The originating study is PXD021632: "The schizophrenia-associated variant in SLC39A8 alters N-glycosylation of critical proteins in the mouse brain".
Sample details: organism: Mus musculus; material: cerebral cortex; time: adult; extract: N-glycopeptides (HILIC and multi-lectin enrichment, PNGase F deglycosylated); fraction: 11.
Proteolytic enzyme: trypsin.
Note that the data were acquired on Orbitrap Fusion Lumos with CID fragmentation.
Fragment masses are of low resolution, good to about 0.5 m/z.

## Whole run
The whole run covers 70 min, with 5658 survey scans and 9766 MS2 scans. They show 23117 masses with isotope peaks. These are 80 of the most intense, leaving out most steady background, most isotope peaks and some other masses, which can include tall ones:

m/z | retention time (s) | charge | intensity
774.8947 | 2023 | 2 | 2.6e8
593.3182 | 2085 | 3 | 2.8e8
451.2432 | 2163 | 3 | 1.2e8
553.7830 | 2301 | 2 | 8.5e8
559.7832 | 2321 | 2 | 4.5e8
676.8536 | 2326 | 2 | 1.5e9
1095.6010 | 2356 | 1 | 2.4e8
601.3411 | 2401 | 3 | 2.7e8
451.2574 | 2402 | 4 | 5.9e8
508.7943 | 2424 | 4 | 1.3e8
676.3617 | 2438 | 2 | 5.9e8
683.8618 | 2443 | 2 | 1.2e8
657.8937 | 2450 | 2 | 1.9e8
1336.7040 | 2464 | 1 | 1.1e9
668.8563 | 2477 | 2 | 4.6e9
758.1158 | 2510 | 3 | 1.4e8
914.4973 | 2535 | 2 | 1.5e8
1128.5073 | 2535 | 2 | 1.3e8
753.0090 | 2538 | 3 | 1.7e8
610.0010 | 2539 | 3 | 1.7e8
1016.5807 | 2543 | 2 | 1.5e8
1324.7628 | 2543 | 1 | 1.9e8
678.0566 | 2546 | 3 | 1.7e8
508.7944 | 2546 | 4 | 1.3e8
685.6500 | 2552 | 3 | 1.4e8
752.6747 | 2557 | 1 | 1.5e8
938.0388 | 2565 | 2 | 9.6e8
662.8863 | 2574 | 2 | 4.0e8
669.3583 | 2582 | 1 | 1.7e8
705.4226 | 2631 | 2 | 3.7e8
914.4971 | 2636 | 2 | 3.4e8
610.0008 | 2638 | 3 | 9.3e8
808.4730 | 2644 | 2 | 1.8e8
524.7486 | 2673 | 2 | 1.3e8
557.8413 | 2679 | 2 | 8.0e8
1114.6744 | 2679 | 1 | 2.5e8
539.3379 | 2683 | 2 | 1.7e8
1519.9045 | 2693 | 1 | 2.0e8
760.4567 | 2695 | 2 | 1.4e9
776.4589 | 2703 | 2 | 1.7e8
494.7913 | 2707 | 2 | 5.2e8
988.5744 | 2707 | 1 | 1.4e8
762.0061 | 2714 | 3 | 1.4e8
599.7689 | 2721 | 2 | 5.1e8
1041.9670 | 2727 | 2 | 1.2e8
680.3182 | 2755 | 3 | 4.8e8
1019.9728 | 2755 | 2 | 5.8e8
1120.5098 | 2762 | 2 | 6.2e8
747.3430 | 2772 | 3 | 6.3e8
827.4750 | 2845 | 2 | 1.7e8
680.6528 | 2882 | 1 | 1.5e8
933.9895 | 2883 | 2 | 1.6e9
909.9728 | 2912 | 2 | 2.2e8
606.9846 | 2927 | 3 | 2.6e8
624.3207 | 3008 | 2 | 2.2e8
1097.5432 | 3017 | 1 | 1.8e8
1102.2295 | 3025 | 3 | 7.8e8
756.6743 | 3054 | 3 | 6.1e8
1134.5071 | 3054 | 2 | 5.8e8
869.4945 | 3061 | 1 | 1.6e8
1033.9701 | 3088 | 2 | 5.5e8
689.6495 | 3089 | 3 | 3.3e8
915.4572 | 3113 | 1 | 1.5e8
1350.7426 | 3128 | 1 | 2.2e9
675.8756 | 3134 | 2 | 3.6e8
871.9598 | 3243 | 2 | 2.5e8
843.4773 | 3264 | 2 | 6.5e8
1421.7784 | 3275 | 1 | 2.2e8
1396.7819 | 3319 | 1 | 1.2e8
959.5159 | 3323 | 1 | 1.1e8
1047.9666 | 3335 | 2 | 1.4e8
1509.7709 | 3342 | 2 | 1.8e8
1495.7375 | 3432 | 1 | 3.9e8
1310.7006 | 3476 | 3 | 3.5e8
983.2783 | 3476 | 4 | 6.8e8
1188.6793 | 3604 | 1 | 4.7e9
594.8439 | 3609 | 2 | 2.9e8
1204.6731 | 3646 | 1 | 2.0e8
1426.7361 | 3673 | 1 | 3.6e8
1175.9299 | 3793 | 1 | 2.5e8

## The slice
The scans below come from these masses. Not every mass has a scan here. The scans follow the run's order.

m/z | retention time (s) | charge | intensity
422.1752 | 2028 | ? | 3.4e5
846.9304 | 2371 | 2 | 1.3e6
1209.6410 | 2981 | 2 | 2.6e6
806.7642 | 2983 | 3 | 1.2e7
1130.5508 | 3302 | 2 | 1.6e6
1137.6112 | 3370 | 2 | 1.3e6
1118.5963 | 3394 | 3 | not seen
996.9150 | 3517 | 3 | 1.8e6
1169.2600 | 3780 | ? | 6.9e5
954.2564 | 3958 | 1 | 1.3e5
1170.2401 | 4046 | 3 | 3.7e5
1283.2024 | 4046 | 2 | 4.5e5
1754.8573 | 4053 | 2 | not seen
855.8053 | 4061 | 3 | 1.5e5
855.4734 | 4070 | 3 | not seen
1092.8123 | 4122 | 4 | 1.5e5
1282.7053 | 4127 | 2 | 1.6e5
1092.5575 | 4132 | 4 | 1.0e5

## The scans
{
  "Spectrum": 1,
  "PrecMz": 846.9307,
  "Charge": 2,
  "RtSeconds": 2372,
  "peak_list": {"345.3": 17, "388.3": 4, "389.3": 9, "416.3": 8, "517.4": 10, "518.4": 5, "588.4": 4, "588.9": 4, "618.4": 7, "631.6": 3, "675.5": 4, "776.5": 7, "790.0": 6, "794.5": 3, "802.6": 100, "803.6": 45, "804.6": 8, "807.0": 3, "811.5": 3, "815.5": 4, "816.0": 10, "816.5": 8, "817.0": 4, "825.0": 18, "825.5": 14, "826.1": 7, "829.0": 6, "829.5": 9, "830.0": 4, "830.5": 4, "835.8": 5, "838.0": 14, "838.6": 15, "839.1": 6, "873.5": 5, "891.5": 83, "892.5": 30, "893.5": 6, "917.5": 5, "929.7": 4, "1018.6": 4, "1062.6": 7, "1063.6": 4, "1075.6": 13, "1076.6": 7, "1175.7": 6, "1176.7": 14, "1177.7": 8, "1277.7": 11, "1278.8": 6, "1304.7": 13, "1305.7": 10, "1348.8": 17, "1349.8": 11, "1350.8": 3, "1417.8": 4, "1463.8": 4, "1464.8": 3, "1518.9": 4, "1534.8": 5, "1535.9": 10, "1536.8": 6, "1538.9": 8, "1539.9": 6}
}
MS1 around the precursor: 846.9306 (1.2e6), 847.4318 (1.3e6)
Top hit: [TMT6plex]-DATTGTDGNLELTR
Confidence in the match: near certain
Assigned peaks:
m/z 389.3: y3
m/z 518.4: y4
m/z 631.6: y5
m/z 802.6: y7
m/z 917.5: y8
m/z 1018.6: y9
m/z 1075.6: y10
m/z 1176.7: y11
m/z 588.9: y11++
m/z 1277.7: y12
m/z 1348.8: y13
m/z 345.3: b1
m/z 416.3: b2
m/z 517.4: b3
m/z 618.4: b4
m/z 675.5: b5
m/z 776.5: b6
m/z 891.5: b7
m/z 1062.6: b9
m/z 1175.7: b10
m/z 1304.7: b11
m/z 1417.8: b12
m/z 1518.9: b13
m/z 873.5: b7-H2O
m/z 388.3: a2
m/z 838.0: precursor-H2O++
m/z 803.6: y7 iso1
m/z 892.5: b7 iso1
m/z 1063.6: b9 iso1
m/z 1076.6: y10 iso1
m/z 1177.7: y11 iso1
m/z 1278.8: y12 iso1
m/z 1305.7: b11 iso1
m/z 1349.8: y13 iso1

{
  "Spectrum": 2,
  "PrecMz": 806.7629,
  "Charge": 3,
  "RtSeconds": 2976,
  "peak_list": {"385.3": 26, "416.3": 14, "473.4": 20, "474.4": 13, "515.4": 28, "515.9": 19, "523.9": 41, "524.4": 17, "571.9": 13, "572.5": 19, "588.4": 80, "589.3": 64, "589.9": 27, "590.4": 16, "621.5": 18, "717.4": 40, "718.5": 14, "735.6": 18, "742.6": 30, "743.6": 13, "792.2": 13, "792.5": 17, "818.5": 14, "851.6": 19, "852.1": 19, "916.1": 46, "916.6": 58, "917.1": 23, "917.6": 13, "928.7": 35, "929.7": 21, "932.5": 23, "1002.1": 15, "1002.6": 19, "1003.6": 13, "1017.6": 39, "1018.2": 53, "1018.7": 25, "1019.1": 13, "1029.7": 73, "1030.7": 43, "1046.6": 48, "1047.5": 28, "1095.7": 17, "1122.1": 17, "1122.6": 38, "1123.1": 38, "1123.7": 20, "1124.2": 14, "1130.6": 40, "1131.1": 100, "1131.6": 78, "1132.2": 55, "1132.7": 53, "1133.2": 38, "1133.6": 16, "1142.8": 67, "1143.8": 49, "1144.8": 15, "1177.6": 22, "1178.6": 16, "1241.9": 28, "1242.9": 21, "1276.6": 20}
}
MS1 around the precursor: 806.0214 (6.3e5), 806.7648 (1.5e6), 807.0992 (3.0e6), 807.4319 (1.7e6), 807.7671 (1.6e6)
Top hit: [TMT6plex]-GEGN[Deamidated]ETNNMVITWK[TMT6plex]PLR
Confidence in the match: near certain
Assigned peaks:
m/z 385.3: y3
m/z 742.6: y4
m/z 928.7: y5
m/z 1029.7: y6
m/z 1142.8: y7
m/z 571.9: y7++
m/z 1241.9: y8
m/z 621.5: y8++
m/z 851.6: y12++
m/z 916.1: y13++
m/z 1002.1: y15++
m/z 416.3: b2
m/z 473.4: b3
m/z 588.4: b4
m/z 717.4: b5
m/z 818.5: b6
m/z 932.5: b7
m/z 1046.6: b8
m/z 523.9: b8++
m/z 1177.6: b9
m/z 1276.6: b10
m/z 1017.6: b14++
m/z 1122.6: b16++
m/z 792.2: y11-H2O++
m/z 718.5: b5 iso1
m/z 743.6: y4 iso1
m/z 929.7: y5 iso1
m/z 1030.7: y6 iso1
m/z 1047.5: b8 iso1
m/z 1143.8: y7 iso1
m/z 1178.6: b9 iso1
m/z 1242.9: y8 iso1

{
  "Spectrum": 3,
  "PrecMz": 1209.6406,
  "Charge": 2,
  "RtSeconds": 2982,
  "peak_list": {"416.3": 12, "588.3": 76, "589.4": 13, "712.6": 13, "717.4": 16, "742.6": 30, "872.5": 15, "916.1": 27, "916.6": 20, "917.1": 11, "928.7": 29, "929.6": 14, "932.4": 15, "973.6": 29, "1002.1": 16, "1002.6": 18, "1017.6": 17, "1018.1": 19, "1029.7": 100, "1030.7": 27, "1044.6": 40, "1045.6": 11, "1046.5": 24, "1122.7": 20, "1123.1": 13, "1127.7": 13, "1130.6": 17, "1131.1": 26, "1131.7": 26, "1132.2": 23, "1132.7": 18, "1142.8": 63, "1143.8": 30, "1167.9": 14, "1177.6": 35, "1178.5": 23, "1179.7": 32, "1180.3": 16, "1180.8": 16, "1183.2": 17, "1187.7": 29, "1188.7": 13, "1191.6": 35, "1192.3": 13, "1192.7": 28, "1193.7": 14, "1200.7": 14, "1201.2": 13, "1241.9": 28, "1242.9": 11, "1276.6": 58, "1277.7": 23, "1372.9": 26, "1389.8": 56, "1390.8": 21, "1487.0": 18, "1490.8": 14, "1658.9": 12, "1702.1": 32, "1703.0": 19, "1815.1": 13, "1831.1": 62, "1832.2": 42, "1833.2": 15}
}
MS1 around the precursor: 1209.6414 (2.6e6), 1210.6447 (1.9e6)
Same neutral mass as scan 2, at another charge and at about the same time. Recurring here: scan 2's b16++, y4, y5, y6, y7, y8, y13++ and y15++.
Top hit: [TMT6plex]-GEGN[Deamidated]ETNNMVITWK[TMT6plex]PLR
Confidence in the match: near certain
Assigned peaks:
m/z 742.6: y4
m/z 928.7: y5
m/z 1029.7: y6
m/z 1142.8: y7
m/z 1241.9: y8
m/z 1372.9: y9
m/z 1487.0: y10
m/z 1702.1: y12
m/z 1831.1: y13
m/z 916.1: y13++
m/z 973.6: y14++
m/z 1002.1: y15++
m/z 416.3: b2
m/z 588.3: b4
m/z 717.4: b5
m/z 932.4: b7
m/z 1046.5: b8
m/z 1177.6: b9
m/z 1276.6: b10
m/z 1389.8: b11
m/z 1490.8: b12
m/z 1017.6: b14++
m/z 1122.7: b16++
m/z 1200.7: precursor-H2O++
m/z 589.4: b4 iso1
m/z 929.6: y5 iso1
m/z 1030.7: y6 iso1
m/z 1143.8: y7 iso1
m/z 1178.5: b9 iso1
m/z 1242.9: y8 iso1
m/z 1277.7: b10 iso1
m/z 1390.8: b11 iso1
m/z 1703.0: y12 iso1
m/z 1832.2: y13 iso1

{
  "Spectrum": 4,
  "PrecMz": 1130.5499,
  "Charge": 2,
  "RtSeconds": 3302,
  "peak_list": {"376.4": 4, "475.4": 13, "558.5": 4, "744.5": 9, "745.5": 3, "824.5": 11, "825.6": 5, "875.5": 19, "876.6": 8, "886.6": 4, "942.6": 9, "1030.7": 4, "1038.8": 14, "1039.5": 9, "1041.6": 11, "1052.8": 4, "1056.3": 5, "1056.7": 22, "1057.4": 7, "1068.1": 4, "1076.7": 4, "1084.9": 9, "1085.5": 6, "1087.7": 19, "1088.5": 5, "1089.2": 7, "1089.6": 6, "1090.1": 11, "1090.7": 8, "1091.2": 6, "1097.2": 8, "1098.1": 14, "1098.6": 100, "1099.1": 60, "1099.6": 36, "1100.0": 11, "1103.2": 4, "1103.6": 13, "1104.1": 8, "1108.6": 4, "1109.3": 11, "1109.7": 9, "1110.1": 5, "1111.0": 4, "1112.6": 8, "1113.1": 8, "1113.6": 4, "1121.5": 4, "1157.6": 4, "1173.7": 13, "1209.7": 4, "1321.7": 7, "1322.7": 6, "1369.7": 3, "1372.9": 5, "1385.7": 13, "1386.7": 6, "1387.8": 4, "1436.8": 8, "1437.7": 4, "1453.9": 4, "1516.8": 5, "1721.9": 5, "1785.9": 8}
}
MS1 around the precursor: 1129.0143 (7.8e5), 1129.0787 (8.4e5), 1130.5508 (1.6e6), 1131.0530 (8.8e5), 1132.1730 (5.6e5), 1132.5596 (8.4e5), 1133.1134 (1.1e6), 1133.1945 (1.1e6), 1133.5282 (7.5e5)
Top hit: [TMT6plex]-ITNWMPDSM[Oxidation]N[Deamidated]FSDVK[TMT6plex]
Confidence in the match: likely
Assigned peaks:
m/z 376.4: y1
m/z 475.4: y2
m/z 824.5: y5
m/z 1173.7: y8
m/z 1385.7: y10
m/z 1516.8: y11
m/z 558.5: b3
m/z 744.5: b4
m/z 875.5: b5
m/z 1087.7: b7
m/z 1321.7: b9
m/z 1436.8: b10
m/z 1785.9: b13
m/z 1157.6: b8-NH3
m/z 1121.5: precursor-H2O++
m/z 745.5: b4 iso1
m/z 825.6: y5 iso1
m/z 876.6: b5 iso1
m/z 1088.5: b7 iso1
m/z 1322.7: b9 iso1
m/z 1386.7: y10 iso1
m/z 1437.7: b10 iso1

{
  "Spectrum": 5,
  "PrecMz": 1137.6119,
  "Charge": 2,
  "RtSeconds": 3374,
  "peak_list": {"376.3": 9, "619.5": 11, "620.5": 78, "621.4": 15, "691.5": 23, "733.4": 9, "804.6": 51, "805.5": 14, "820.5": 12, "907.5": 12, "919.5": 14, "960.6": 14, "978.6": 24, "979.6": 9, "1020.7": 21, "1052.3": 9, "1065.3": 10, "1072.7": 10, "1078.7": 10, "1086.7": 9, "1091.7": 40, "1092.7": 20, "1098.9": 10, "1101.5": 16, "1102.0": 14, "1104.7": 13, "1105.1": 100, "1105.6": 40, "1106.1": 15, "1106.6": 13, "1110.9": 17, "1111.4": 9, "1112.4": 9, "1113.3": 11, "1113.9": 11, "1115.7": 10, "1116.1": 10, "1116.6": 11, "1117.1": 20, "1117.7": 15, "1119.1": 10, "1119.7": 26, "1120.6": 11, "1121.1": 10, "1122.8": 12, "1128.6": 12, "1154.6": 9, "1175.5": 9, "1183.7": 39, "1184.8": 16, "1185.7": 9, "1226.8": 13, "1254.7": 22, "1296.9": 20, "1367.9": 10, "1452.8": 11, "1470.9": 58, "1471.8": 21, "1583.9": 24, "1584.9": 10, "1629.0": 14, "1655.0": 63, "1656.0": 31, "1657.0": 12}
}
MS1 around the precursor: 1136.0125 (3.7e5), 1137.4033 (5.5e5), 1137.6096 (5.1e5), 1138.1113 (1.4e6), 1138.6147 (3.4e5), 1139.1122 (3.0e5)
Top hit: [TMT6plex]-N[Deamidated]TSLSSSAIYTDLAPFK[TMT6plex]
Confidence in the match: very likely
Assigned peaks:
m/z 376.3: y1
m/z 620.5: y3
m/z 691.5: y4
m/z 804.6: y5
m/z 919.5: y6
m/z 1020.7: y7
m/z 1183.7: y8
m/z 1296.9: y9
m/z 1367.9: y10
m/z 1629.0: y13
m/z 733.4: b5
m/z 820.5: b6
m/z 907.5: b7
m/z 978.6: b8
m/z 1091.7: b9
m/z 1254.7: b10
m/z 1470.9: b12
m/z 1583.9: b13
m/z 1655.0: b14
m/z 960.6: b8-H2O
m/z 1452.8: b12-H2O
m/z 1128.6: precursor-H2O++
m/z 621.4: y3 iso1
m/z 805.5: y5 iso1
m/z 979.6: b8 iso1
m/z 1092.7: b9 iso1
m/z 1184.8: y8 iso1
m/z 1471.8: b12 iso1
m/z 1584.9: b13 iso1
m/z 1656.0: b14 iso1

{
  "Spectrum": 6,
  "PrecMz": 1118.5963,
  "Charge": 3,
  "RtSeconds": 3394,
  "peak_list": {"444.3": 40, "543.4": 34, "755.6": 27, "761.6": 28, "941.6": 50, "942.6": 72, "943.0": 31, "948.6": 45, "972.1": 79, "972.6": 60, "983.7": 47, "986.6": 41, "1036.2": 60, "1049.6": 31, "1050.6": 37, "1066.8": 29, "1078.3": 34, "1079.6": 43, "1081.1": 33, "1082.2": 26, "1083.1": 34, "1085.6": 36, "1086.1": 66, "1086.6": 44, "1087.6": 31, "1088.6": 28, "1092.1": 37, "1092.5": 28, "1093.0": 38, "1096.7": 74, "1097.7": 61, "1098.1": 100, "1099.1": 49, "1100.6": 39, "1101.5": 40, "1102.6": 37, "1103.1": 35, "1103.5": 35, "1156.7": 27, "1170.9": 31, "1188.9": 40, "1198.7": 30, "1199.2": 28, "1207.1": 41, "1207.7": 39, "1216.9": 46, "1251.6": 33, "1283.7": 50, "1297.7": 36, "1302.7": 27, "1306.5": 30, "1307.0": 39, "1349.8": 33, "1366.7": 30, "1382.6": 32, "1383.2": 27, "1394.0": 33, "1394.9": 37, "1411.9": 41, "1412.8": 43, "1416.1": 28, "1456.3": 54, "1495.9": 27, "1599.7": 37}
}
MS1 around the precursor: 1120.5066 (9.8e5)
Top hit: [TMT6plex]-VDVIVAN[Deamidated]LTVTDK[TMT6plex]DQPHTPAWNAAYR
Confidence in the match: very likely
Assigned peaks:
m/z 948.6: y8
m/z 1049.6: y9
m/z 1283.7: y11
m/z 1411.9: y12
m/z 942.6: y14++
m/z 1050.6: y16++
m/z 1207.1: y19++
m/z 1349.8: y22++
m/z 444.3: b2
m/z 543.4: b3
m/z 755.6: b5
m/z 941.6: b7
m/z 972.1: b14++
m/z 1036.2: b15++
m/z 761.6: y18-H2O+++
m/z 1412.8: y12 iso1

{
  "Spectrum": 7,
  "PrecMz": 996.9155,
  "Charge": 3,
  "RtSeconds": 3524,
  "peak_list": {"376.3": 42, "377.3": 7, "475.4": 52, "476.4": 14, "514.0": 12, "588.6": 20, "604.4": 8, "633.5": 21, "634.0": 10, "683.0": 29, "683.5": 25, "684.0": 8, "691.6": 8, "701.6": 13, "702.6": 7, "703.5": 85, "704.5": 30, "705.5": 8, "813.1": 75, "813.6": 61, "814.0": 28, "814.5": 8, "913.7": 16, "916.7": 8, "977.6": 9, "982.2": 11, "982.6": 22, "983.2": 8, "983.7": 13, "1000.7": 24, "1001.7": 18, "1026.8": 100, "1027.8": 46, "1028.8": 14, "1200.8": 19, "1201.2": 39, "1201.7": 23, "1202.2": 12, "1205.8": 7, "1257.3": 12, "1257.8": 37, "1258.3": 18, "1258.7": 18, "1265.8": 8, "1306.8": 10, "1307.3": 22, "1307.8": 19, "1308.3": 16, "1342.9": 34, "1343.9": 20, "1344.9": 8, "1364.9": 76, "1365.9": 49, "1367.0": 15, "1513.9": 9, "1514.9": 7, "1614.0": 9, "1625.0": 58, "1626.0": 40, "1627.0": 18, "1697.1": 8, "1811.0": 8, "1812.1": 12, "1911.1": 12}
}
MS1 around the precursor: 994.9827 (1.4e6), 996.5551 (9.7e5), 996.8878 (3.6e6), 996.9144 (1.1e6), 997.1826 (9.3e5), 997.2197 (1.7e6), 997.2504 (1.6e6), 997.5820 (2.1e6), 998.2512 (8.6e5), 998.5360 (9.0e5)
Top hit: [TMT6plex]-ALVTLEGIPAAVPGQPAELQLN[Deamidated]VTK[TMT6plex]
Confidence in the match: likely
Other contenders: [TMT6plex]-ALVTLEGIPAAVPGQPAELQ[Deamidated]LNVTK[TMT6plex] (long shot)
Same sequence; the site is what is uncertain.
Assigned peaks (best match):
m/z 376.3: y1
m/z 691.6: y4
m/z 1342.9: y10
m/z 1625.0: y13
m/z 813.1: y13++
m/z 982.2: y17++
m/z 913.7: b7
m/z 1026.8: b8
m/z 514.0: b8++
m/z 1265.8: b11
m/z 633.5: b11++
m/z 1364.9: b12
m/z 683.0: b12++
m/z 1307.3: b24++
m/z 377.3: y1 iso1
m/z 1027.8: b8 iso1
m/z 1343.9: y10 iso1
m/z 1365.9: b12 iso1
m/z 1626.0: y13 iso1

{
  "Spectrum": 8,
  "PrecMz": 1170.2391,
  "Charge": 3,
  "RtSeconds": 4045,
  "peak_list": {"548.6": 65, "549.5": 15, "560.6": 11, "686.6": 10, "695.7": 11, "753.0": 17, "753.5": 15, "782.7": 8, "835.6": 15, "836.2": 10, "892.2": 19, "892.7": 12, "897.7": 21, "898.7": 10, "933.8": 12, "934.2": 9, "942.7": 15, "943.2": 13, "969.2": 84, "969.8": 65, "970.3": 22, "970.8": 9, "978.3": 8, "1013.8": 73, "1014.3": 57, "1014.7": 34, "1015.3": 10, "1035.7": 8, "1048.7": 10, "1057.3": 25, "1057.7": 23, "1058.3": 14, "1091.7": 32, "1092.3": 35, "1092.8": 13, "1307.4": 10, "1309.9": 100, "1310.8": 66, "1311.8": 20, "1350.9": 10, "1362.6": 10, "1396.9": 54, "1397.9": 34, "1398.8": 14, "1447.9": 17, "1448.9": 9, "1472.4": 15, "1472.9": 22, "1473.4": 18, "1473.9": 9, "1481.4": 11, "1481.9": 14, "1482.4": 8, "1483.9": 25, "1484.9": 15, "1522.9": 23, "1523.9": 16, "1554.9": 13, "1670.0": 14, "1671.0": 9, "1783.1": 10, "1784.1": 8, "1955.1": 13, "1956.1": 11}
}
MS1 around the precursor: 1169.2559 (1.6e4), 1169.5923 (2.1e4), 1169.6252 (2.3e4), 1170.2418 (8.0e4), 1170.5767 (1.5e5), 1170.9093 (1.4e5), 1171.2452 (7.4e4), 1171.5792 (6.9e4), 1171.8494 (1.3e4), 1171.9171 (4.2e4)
Top hit: [TMT6plex]-LPEN[Deamidated]TSYSDLTAFLTAASSPSEVDSFPYLR
Confidence in the match: likely
Assigned peaks:
m/z 548.6: y4
m/z 695.7: y5
m/z 782.7: y6
m/z 897.7: y7
m/z 1309.9: y11
m/z 1396.9: y12
m/z 1483.9: y13
m/z 1554.9: y14
m/z 1035.7: b7
m/z 1350.9: b10
m/z 1522.9: b12
m/z 1670.0: b13
m/z 835.6: b13++
m/z 1783.1: b14
m/z 892.2: b14++
m/z 942.7: b15++
m/z 1955.1: b16
m/z 978.3: b16++
m/z 1013.8: b17++
m/z 1057.3: b18++
m/z 1481.4: b26++
m/z 933.8: b15-H2O++
m/z 969.2: b16-H2O++
m/z 1091.7: b19-H2O++
m/z 1472.4: b26-H2O++
m/z 549.5: y4 iso1
m/z 898.7: y7 iso1
m/z 1310.8: y11 iso1
m/z 1397.9: y12 iso1
m/z 1484.9: y13 iso1
m/z 1523.9: b12 iso1
m/z 1671.0: b13 iso1
m/z 1784.1: b14 iso1
m/z 1956.1: b16 iso1

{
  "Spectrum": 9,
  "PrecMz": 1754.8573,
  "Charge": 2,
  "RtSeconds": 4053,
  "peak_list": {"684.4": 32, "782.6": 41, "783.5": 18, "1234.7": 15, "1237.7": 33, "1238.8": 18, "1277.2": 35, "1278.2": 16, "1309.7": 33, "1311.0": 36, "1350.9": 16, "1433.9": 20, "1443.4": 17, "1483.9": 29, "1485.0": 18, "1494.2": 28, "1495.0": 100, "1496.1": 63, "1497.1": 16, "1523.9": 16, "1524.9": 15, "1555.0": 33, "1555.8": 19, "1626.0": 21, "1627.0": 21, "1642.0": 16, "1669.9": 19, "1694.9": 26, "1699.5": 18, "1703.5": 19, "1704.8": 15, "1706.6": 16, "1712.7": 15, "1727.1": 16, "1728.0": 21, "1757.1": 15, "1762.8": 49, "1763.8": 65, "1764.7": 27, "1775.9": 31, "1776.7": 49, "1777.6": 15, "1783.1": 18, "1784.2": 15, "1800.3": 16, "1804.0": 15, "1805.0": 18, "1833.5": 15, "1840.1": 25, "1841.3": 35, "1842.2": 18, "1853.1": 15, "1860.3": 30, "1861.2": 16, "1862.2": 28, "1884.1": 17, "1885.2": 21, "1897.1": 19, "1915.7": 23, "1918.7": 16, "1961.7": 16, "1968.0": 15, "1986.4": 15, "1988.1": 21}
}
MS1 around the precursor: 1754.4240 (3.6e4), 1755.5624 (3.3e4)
Top hit: [TMT6plex]-LPEN[Deamidated]TSYSDLTAFLTAASSPSEVDSFPYLR
Confidence in the match: likely
Assigned peaks:
m/z 782.6: y6
m/z 1309.7: y11
m/z 1483.9: y13
m/z 1555.0: y14
m/z 1626.0: y15
m/z 1727.1: y16
m/z 1840.1: y17
m/z 684.4: b4
m/z 1237.7: b9
m/z 1669.9: b13
m/z 1783.1: b14
m/z 1884.1: b15
m/z 1433.9: b11-H2O
m/z 1642.0: a13
m/z 783.5: y6 iso1
m/z 1238.8: b9 iso1
m/z 1485.0: y13 iso1
m/z 1555.8: y14 iso1
m/z 1627.0: y15 iso1
m/z 1784.2: b14 iso1
m/z 1841.3: y17 iso1
m/z 1885.2: b15 iso1

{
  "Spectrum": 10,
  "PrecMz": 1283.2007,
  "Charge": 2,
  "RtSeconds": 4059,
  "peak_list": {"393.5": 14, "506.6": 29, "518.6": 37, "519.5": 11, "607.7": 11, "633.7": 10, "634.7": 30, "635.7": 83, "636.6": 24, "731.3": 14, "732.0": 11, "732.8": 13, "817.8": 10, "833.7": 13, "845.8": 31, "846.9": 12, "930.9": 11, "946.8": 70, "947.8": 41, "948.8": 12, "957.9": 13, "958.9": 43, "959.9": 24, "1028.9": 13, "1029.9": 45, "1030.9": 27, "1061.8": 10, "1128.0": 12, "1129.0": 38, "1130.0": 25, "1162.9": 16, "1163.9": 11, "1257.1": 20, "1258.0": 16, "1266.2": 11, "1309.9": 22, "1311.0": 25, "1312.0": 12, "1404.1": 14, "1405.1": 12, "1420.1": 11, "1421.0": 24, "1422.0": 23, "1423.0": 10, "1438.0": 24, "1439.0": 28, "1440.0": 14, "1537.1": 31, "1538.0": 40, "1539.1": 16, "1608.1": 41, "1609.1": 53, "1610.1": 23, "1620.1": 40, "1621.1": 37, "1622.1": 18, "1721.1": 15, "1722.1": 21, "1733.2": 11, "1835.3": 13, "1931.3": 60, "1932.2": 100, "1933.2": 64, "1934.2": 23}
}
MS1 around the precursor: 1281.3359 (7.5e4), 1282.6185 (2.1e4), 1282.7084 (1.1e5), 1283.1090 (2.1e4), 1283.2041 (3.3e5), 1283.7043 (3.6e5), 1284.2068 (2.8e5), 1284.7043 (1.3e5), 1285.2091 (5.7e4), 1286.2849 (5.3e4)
Top hit: [TMT6plex]-YLQ[Deamidated]PLLAVQFTN[Deamidated]LTVDTEIR
Confidence in the match: very likely
Assigned peaks:
m/z 518.6: y4
m/z 633.7: y5
m/z 833.7: y7
m/z 946.8: y8
m/z 1061.8: y9
m/z 1162.9: y10
m/z 1309.9: y11
m/z 1438.0: y12
m/z 1537.1: y13
m/z 1608.1: y14
m/z 1721.1: y15
m/z 1931.3: y17
m/z 393.5: b1
m/z 506.6: b2
m/z 635.7: b3
m/z 845.8: b5
m/z 958.9: b6
m/z 1029.9: b7
m/z 1129.0: b8
m/z 1257.1: b9
m/z 1404.1: b10
m/z 1620.1: b12
m/z 1733.2: b13
m/z 1421.0: y12-NH3
m/z 607.7: a3
m/z 817.8: a5
m/z 930.9: a6
m/z 732.8: y6 or b4
m/z 519.5: y4 iso1
m/z 636.6: b3 iso1
m/z 846.9: b5 iso1
m/z 947.8: y8 iso1
m/z 959.9: b6 iso1
m/z 1130.0: b8 iso1
m/z 1163.9: y10 iso1
m/z 1258.0: b9 iso1
m/z 1405.1: b10 iso1
m/z 1422.0: y12-NH3 iso1
m/z 1621.1: b12 iso1

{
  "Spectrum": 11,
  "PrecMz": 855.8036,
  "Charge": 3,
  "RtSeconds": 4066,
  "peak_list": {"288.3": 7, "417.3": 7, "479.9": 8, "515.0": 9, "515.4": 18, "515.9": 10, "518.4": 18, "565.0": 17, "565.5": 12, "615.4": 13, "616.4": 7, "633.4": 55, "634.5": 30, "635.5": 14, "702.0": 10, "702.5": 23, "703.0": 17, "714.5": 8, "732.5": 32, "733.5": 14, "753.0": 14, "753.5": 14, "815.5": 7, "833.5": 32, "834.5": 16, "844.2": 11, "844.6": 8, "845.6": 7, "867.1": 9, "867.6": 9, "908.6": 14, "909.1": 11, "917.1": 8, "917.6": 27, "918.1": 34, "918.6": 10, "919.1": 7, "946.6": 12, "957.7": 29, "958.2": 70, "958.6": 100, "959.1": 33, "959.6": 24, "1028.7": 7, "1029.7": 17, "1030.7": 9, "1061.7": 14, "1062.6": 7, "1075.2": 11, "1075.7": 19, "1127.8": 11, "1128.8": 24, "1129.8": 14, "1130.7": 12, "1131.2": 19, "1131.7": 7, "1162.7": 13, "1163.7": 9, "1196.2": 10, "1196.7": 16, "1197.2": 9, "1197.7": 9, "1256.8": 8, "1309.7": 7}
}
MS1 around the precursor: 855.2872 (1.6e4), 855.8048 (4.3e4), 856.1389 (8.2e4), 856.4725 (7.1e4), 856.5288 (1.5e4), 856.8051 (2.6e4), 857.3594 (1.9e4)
Same neutral mass as scan 10, at another charge and at about the same time. Recurring here: scan 10's b9, y4, y5, y7, y8, y9, y10 and y11.
Top hit: [TMT6plex]-YLQ[Deamidated]PLLAVQFTN[Deamidated]LTVDTEIR
Confidence in the match: likely
Other contenders: [TMT6plex]-YLQPLLAVQ[Deamidated]FTN[Deamidated]LTVDTEIR (long shot)
Same sequence; the site is what is uncertain.
Assigned peaks (best match):
m/z 288.3: y2
m/z 417.3: y3
m/z 518.4: y4
m/z 633.4: y5
m/z 833.5: y7
m/z 946.6: y8
m/z 1061.7: y9
m/z 1162.7: y10
m/z 1309.7: y11
m/z 845.6: b5
m/z 958.6: b6
m/z 1029.7: b7
m/z 1128.8: b8
m/z 1256.8: b9
m/z 702.5: b10++
m/z 753.0: b11++
m/z 867.1: b13++
m/z 1075.2: b17++
m/z 1196.2: b19++
m/z 615.4: y5-H2O
m/z 815.5: y7-H2O
m/z 958.2: b15-H2O++
m/z 732.5: y6 or b4
m/z 908.6: b14-H2O++ or y16-H2O++
m/z 917.6: y16++ or b14++
m/z 834.5: y7 iso1
m/z 1062.6: y9 iso1
m/z 1129.8: b8 iso1
m/z 1163.7: y10 iso1

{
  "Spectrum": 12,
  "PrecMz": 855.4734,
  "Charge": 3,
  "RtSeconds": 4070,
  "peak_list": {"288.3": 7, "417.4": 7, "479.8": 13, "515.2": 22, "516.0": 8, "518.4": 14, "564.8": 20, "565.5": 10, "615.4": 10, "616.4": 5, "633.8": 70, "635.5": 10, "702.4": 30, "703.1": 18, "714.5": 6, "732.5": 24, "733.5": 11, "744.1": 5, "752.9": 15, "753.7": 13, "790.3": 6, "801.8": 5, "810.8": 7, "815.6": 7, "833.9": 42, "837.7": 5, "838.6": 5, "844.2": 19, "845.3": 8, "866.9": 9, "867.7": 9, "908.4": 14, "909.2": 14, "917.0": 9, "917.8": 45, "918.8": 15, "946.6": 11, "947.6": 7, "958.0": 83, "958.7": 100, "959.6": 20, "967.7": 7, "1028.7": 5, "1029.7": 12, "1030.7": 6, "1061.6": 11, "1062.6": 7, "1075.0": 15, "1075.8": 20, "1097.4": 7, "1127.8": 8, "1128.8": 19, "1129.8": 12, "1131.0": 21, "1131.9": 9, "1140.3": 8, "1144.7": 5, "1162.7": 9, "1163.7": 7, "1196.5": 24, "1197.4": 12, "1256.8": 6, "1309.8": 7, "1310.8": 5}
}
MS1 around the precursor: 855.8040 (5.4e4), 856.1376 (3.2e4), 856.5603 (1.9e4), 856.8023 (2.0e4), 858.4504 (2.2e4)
Against scan 10, this peptide measures about 0.99 Da lighter. Recurring here: that scan's b3, b6, b7, b8, b9, y4 and y8.
Top hit: [TMT6plex]-YLQ[Deamidated]PLLAVQFTNLTVDTEIR
Confidence in the match: very likely
Assigned peaks:
m/z 288.3: y2
m/z 417.4: y3
m/z 518.4: y4
m/z 946.6: y8
m/z 635.5: b3
m/z 958.7: b6
m/z 1029.7: b7
m/z 1128.8: b8
m/z 1256.8: b9
m/z 702.4: b10++
m/z 866.9: b13++
m/z 1075.0: b17++
m/z 615.4: y5-H2O
m/z 815.6: y7-H2O
m/z 1144.7: y10-NH3
m/z 744.1: b11-H2O++
m/z 958.0: b15-H2O++
m/z 732.5: y6 or b4
m/z 917.0: y16++ or b14++
m/z 947.6: y8 iso1
m/z 959.6: b6 iso1
m/z 1030.7: b7 iso1
m/z 1129.8: b8 iso1

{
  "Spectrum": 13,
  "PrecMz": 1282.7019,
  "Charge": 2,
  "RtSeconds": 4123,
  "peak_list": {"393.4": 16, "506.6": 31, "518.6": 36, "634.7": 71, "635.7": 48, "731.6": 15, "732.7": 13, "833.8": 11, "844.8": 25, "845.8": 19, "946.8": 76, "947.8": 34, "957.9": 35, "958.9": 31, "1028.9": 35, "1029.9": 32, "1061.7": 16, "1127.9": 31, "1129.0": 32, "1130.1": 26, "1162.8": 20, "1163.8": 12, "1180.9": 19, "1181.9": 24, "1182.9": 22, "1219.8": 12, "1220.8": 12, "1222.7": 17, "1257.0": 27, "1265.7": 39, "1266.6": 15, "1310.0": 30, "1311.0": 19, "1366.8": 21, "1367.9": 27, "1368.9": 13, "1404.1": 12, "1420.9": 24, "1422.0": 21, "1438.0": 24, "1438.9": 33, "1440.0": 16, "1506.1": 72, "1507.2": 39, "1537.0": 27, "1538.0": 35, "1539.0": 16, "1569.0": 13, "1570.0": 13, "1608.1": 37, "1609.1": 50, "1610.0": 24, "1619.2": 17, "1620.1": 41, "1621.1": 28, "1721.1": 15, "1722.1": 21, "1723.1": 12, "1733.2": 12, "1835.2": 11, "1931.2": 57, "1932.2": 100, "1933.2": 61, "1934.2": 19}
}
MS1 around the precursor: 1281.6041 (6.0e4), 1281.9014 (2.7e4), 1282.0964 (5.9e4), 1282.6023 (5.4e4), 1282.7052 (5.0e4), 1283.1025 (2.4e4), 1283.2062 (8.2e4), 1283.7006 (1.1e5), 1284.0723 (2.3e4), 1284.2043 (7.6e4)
Compared with scan 10, the neutral mass is about 1.00 Da lighter. Recurring here: scan 10's y9, y10, y11, y12, y13, y14, y15 and y17.
Top hit: [TMT6plex]-YLQPLLAVQFTN[Deamidated]LTVDTEIR
Confidence in the match: near certain
Assigned peaks:
m/z 518.6: y4
m/z 833.8: y7
m/z 946.8: y8
m/z 1061.7: y9
m/z 1162.8: y10
m/z 1310.0: y11
m/z 1438.0: y12
m/z 1537.0: y13
m/z 1608.1: y14
m/z 1721.1: y15
m/z 1931.2: y17
m/z 393.4: b1
m/z 506.6: b2
m/z 634.7: b3
m/z 731.6: b4
m/z 844.8: b5
m/z 957.9: b6
m/z 1028.9: b7
m/z 1127.9: b8
m/z 1619.2: b12
m/z 1932.2: b15
m/z 1420.9: y12-NH3
m/z 947.8: y8 iso1
m/z 1163.8: y10 iso1
m/z 1311.0: y11 iso1
m/z 1422.0: y12-NH3 iso1
m/z 1933.2: b15 iso1

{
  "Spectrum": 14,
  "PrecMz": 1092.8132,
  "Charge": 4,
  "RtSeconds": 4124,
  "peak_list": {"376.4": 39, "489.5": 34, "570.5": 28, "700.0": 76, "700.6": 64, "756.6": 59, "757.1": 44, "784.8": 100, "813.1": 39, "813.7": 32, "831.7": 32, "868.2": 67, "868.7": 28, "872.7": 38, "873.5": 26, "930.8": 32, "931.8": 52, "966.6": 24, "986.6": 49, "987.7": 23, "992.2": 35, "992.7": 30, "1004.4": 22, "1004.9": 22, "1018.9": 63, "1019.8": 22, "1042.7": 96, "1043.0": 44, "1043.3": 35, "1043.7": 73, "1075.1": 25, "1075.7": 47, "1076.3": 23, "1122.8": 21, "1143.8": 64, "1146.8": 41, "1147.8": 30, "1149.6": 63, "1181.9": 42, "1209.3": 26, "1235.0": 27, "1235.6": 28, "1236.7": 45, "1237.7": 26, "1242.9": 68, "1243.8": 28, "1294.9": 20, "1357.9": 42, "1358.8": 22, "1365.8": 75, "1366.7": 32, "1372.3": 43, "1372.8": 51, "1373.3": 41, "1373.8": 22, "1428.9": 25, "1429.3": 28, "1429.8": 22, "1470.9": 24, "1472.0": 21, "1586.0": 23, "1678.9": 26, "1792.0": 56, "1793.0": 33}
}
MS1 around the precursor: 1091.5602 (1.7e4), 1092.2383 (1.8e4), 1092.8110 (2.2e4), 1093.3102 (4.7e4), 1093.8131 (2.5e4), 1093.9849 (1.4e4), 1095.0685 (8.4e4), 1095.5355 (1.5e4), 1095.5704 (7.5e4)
Top hit: [TMT6plex]-DIIFLVTDHDLLGTEAWLEAYHDIN[Deamidated]VTGIQSSPLQGR as its M+1 isotope
Confidence in the match: very likely
Other contenders: [TMT6plex]-DIIFLVTDHDLLGTEAWLEAYHDINVTGIQ[Deamidated]SSPLQGR as its M+1 isotope (long shot)
Assigned peaks (best match):
m/z 570.5: y5
m/z 872.7: y8
m/z 1042.7: y10
m/z 1143.8: y11
m/z 1242.9: y12
m/z 1357.9: y13
m/z 1470.9: y14
m/z 1586.0: y15
m/z 1372.3: y25++
m/z 1428.9: y26++
m/z 831.7: b5
m/z 930.8: b6
m/z 1146.8: b8
m/z 700.0: b10++
m/z 756.6: b11++
m/z 813.1: b12++
m/z 992.2: b16++
m/z 966.6: b23+++
m/z 1004.4: b24+++
m/z 1075.7: b26+++
m/z 1147.8: b8 iso1
m/z 1243.8: y12 iso1
m/z 1358.8: y13 iso1
m/z 1472.0: y14 iso1

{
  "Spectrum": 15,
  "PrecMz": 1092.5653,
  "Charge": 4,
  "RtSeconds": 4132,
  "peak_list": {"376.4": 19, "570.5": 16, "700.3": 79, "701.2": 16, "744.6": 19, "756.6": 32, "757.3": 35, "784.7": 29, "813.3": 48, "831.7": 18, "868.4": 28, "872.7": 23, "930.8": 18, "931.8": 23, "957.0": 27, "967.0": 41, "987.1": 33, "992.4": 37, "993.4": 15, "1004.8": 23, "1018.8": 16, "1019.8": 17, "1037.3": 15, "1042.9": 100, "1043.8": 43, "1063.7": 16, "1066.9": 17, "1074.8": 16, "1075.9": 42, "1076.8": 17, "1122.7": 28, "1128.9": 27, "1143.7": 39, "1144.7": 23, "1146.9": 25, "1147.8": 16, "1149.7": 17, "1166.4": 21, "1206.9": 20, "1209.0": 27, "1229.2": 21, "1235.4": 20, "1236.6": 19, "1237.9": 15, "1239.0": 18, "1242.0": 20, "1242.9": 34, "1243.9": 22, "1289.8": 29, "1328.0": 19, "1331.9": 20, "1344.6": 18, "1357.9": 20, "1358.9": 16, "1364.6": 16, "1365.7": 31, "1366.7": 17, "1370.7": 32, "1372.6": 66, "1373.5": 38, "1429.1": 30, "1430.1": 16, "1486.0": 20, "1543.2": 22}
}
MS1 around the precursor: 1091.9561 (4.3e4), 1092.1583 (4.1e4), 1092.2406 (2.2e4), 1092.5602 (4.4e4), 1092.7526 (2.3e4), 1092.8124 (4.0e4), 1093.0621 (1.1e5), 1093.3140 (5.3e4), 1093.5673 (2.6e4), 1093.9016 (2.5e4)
Top hit: [TMT6plex]-DIIFLVTDHDLLGTEAWLEAYHDIN[Deamidated]VTGIQSSPLQGR
Confidence in the match: long shot
Other contenders: [TMT6plex]-DIIFLVTDHDLLGTEAWLEAYHDINVTGIQSSPLQGR as its M+1 isotope (long shot)
The 1 Da shift has two readings: isotope or deamidation.
Assigned peaks (best match):
m/z 570.5: y5
m/z 744.6: y7
m/z 872.7: y8
m/z 1143.7: y11
m/z 1242.9: y12
m/z 1357.9: y13
m/z 1372.6: y25++
m/z 1429.1: y26++
m/z 1543.2: y28++
m/z 1074.8: y29+++
m/z 831.7: b5
m/z 930.8: b6
m/z 1146.9: b8
m/z 700.3: b10++
m/z 756.6: b11++
m/z 813.3: b12++
m/z 992.4: b16++
m/z 1242.0: b20++
m/z 1075.9: b26+++
m/z 1166.4: b29+++
m/z 1209.0: b30+++
m/z 1042.9: y10 or b25+++
m/z 1144.7: y11 iso1
m/z 1147.8: b8 iso1
m/z 1243.9: y12 iso1
m/z 1358.9: y13 iso1

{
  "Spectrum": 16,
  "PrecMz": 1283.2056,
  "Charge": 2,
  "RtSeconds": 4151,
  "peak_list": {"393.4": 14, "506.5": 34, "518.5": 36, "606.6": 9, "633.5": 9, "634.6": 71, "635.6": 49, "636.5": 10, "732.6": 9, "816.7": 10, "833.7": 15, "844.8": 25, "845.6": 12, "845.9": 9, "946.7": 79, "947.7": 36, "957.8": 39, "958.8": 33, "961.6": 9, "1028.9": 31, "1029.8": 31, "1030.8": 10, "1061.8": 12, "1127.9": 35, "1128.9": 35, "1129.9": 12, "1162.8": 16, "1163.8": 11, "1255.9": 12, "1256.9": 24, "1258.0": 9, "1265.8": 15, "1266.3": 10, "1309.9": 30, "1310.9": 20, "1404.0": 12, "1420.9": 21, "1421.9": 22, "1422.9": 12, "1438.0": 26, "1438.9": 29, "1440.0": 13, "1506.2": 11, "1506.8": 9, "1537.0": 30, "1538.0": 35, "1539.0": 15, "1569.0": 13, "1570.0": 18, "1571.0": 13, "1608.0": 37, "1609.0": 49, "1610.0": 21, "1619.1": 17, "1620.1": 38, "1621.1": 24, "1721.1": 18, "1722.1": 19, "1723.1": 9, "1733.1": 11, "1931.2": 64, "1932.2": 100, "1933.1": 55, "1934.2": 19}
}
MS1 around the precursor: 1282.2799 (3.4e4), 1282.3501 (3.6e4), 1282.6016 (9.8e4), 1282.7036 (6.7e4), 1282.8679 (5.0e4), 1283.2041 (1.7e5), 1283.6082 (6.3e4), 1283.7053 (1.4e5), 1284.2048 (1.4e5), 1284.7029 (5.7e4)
Same precursor as scan 10, but 2 min later. A modification may sit on another residue here, which would move the fragments between the two sites. Shared peaks include scan 10's b13, y4, y5, y7, y8, y9, y10 and y11.
Top hit: [TMT6plex]-YLQPLLAVQ[Deamidated]FTN[Deamidated]LTVDTEIR
Confidence in the match: toss-up
Other contenders: [TMT6plex]-YLQPLLAVQFTN[Deamidated]LTVDTEIR as its M+1 isotope (long shot); [TMT6plex]-YLQ[Deamidated]PLLAVQFTN[Deamidated]LTVDTEIR (long shot)
Assigned peaks (best match):
m/z 518.5: y4
m/z 633.5: y5
m/z 732.6: y6
m/z 833.7: y7
m/z 946.7: y8
m/z 1061.8: y9
m/z 1162.8: y10
m/z 1309.9: y11
m/z 1438.9: y12
m/z 1538.0: y13
m/z 1609.0: y14
m/z 1722.1: y15
m/z 1932.2: y17
m/z 393.4: b1
m/z 506.5: b2
m/z 634.6: b3
m/z 844.8: b5
m/z 957.8: b6
m/z 1028.9: b7
m/z 1127.9: b8
m/z 1256.9: b9
m/z 1404.0: b10
m/z 1620.1: b12
m/z 1733.1: b13
m/z 1420.9: y12-H2O
m/z 1421.9: y12-NH3
m/z 606.6: a3
m/z 816.7: a5
m/z 845.6: b5 iso1
m/z 947.7: y8 iso1
m/z 1163.8: y10 iso1
m/z 1258.0: b9 iso1
m/z 1310.9: y11 iso1
m/z 1422.9: y12-NH3 iso1
m/z 1440.0: y12 iso1
m/z 1539.0: y13 iso1
m/z 1610.0: y14 iso1
m/z 1621.1: b12 iso1
m/z 1723.1: y15 iso1
m/z 1933.1: y17 iso1

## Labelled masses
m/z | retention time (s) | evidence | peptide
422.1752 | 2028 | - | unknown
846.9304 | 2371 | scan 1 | [TMT6plex]-DATTGTDGNLELTR
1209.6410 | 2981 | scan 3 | [TMT6plex]-GEGN[Deamidated]ETNNMVITWK[TMT6plex]PLR
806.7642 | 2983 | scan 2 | [TMT6plex]-GEGN[Deamidated]ETNNMVITWK[TMT6plex]PLR
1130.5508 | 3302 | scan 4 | [TMT6plex]-ITNWMPDSM[Oxidation]N[Deamidated]FSDVK[TMT6plex] (uncertain)
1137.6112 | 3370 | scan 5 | [TMT6plex]-N[Deamidated]TSLSSSAIYTDLAPFK[TMT6plex]
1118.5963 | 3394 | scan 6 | [TMT6plex]-VDVIVAN[Deamidated]LTVTDK[TMT6plex]DQPHTPAWNAAYR
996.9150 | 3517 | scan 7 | [TMT6plex]-ALVTLEGIPAAVPGQPAELQLN[Deamidated]VTK[TMT6plex] (site uncertain)
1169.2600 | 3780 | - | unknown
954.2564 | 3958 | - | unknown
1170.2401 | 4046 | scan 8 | [TMT6plex]-LPEN[Deamidated]TSYSDLTAFLTAASSPSEVDSFPYLR (uncertain)
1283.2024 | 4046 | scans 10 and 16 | [TMT6plex]-YLQ[Deamidated]PLLAVQFTN[Deamidated]LTVDTEIR
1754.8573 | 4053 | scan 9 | [TMT6plex]-LPEN[Deamidated]TSYSDLTAFLTAASSPSEVDSFPYLR (uncertain)
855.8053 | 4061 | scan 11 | [TMT6plex]-YLQ[Deamidated]PLLAVQFTN[Deamidated]LTVDTEIR (site uncertain)
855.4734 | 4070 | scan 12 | [TMT6plex]-YLQ[Deamidated]PLLAVQFTNLTVDTEIR
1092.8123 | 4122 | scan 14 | [TMT6plex]-DIIFLVTDHDLLGTEAWLEAYHDIN[Deamidated]VTGIQSSPLQGR as its M+1 isotope
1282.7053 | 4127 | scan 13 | [TMT6plex]-YLQPLLAVQFTN[Deamidated]LTVDTEIR
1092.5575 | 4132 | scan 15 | [TMT6plex]-DIIFLVTDHDLLGTEAWLEAYHDIN[Deamidated]VTGIQSSPLQGR (only a guess)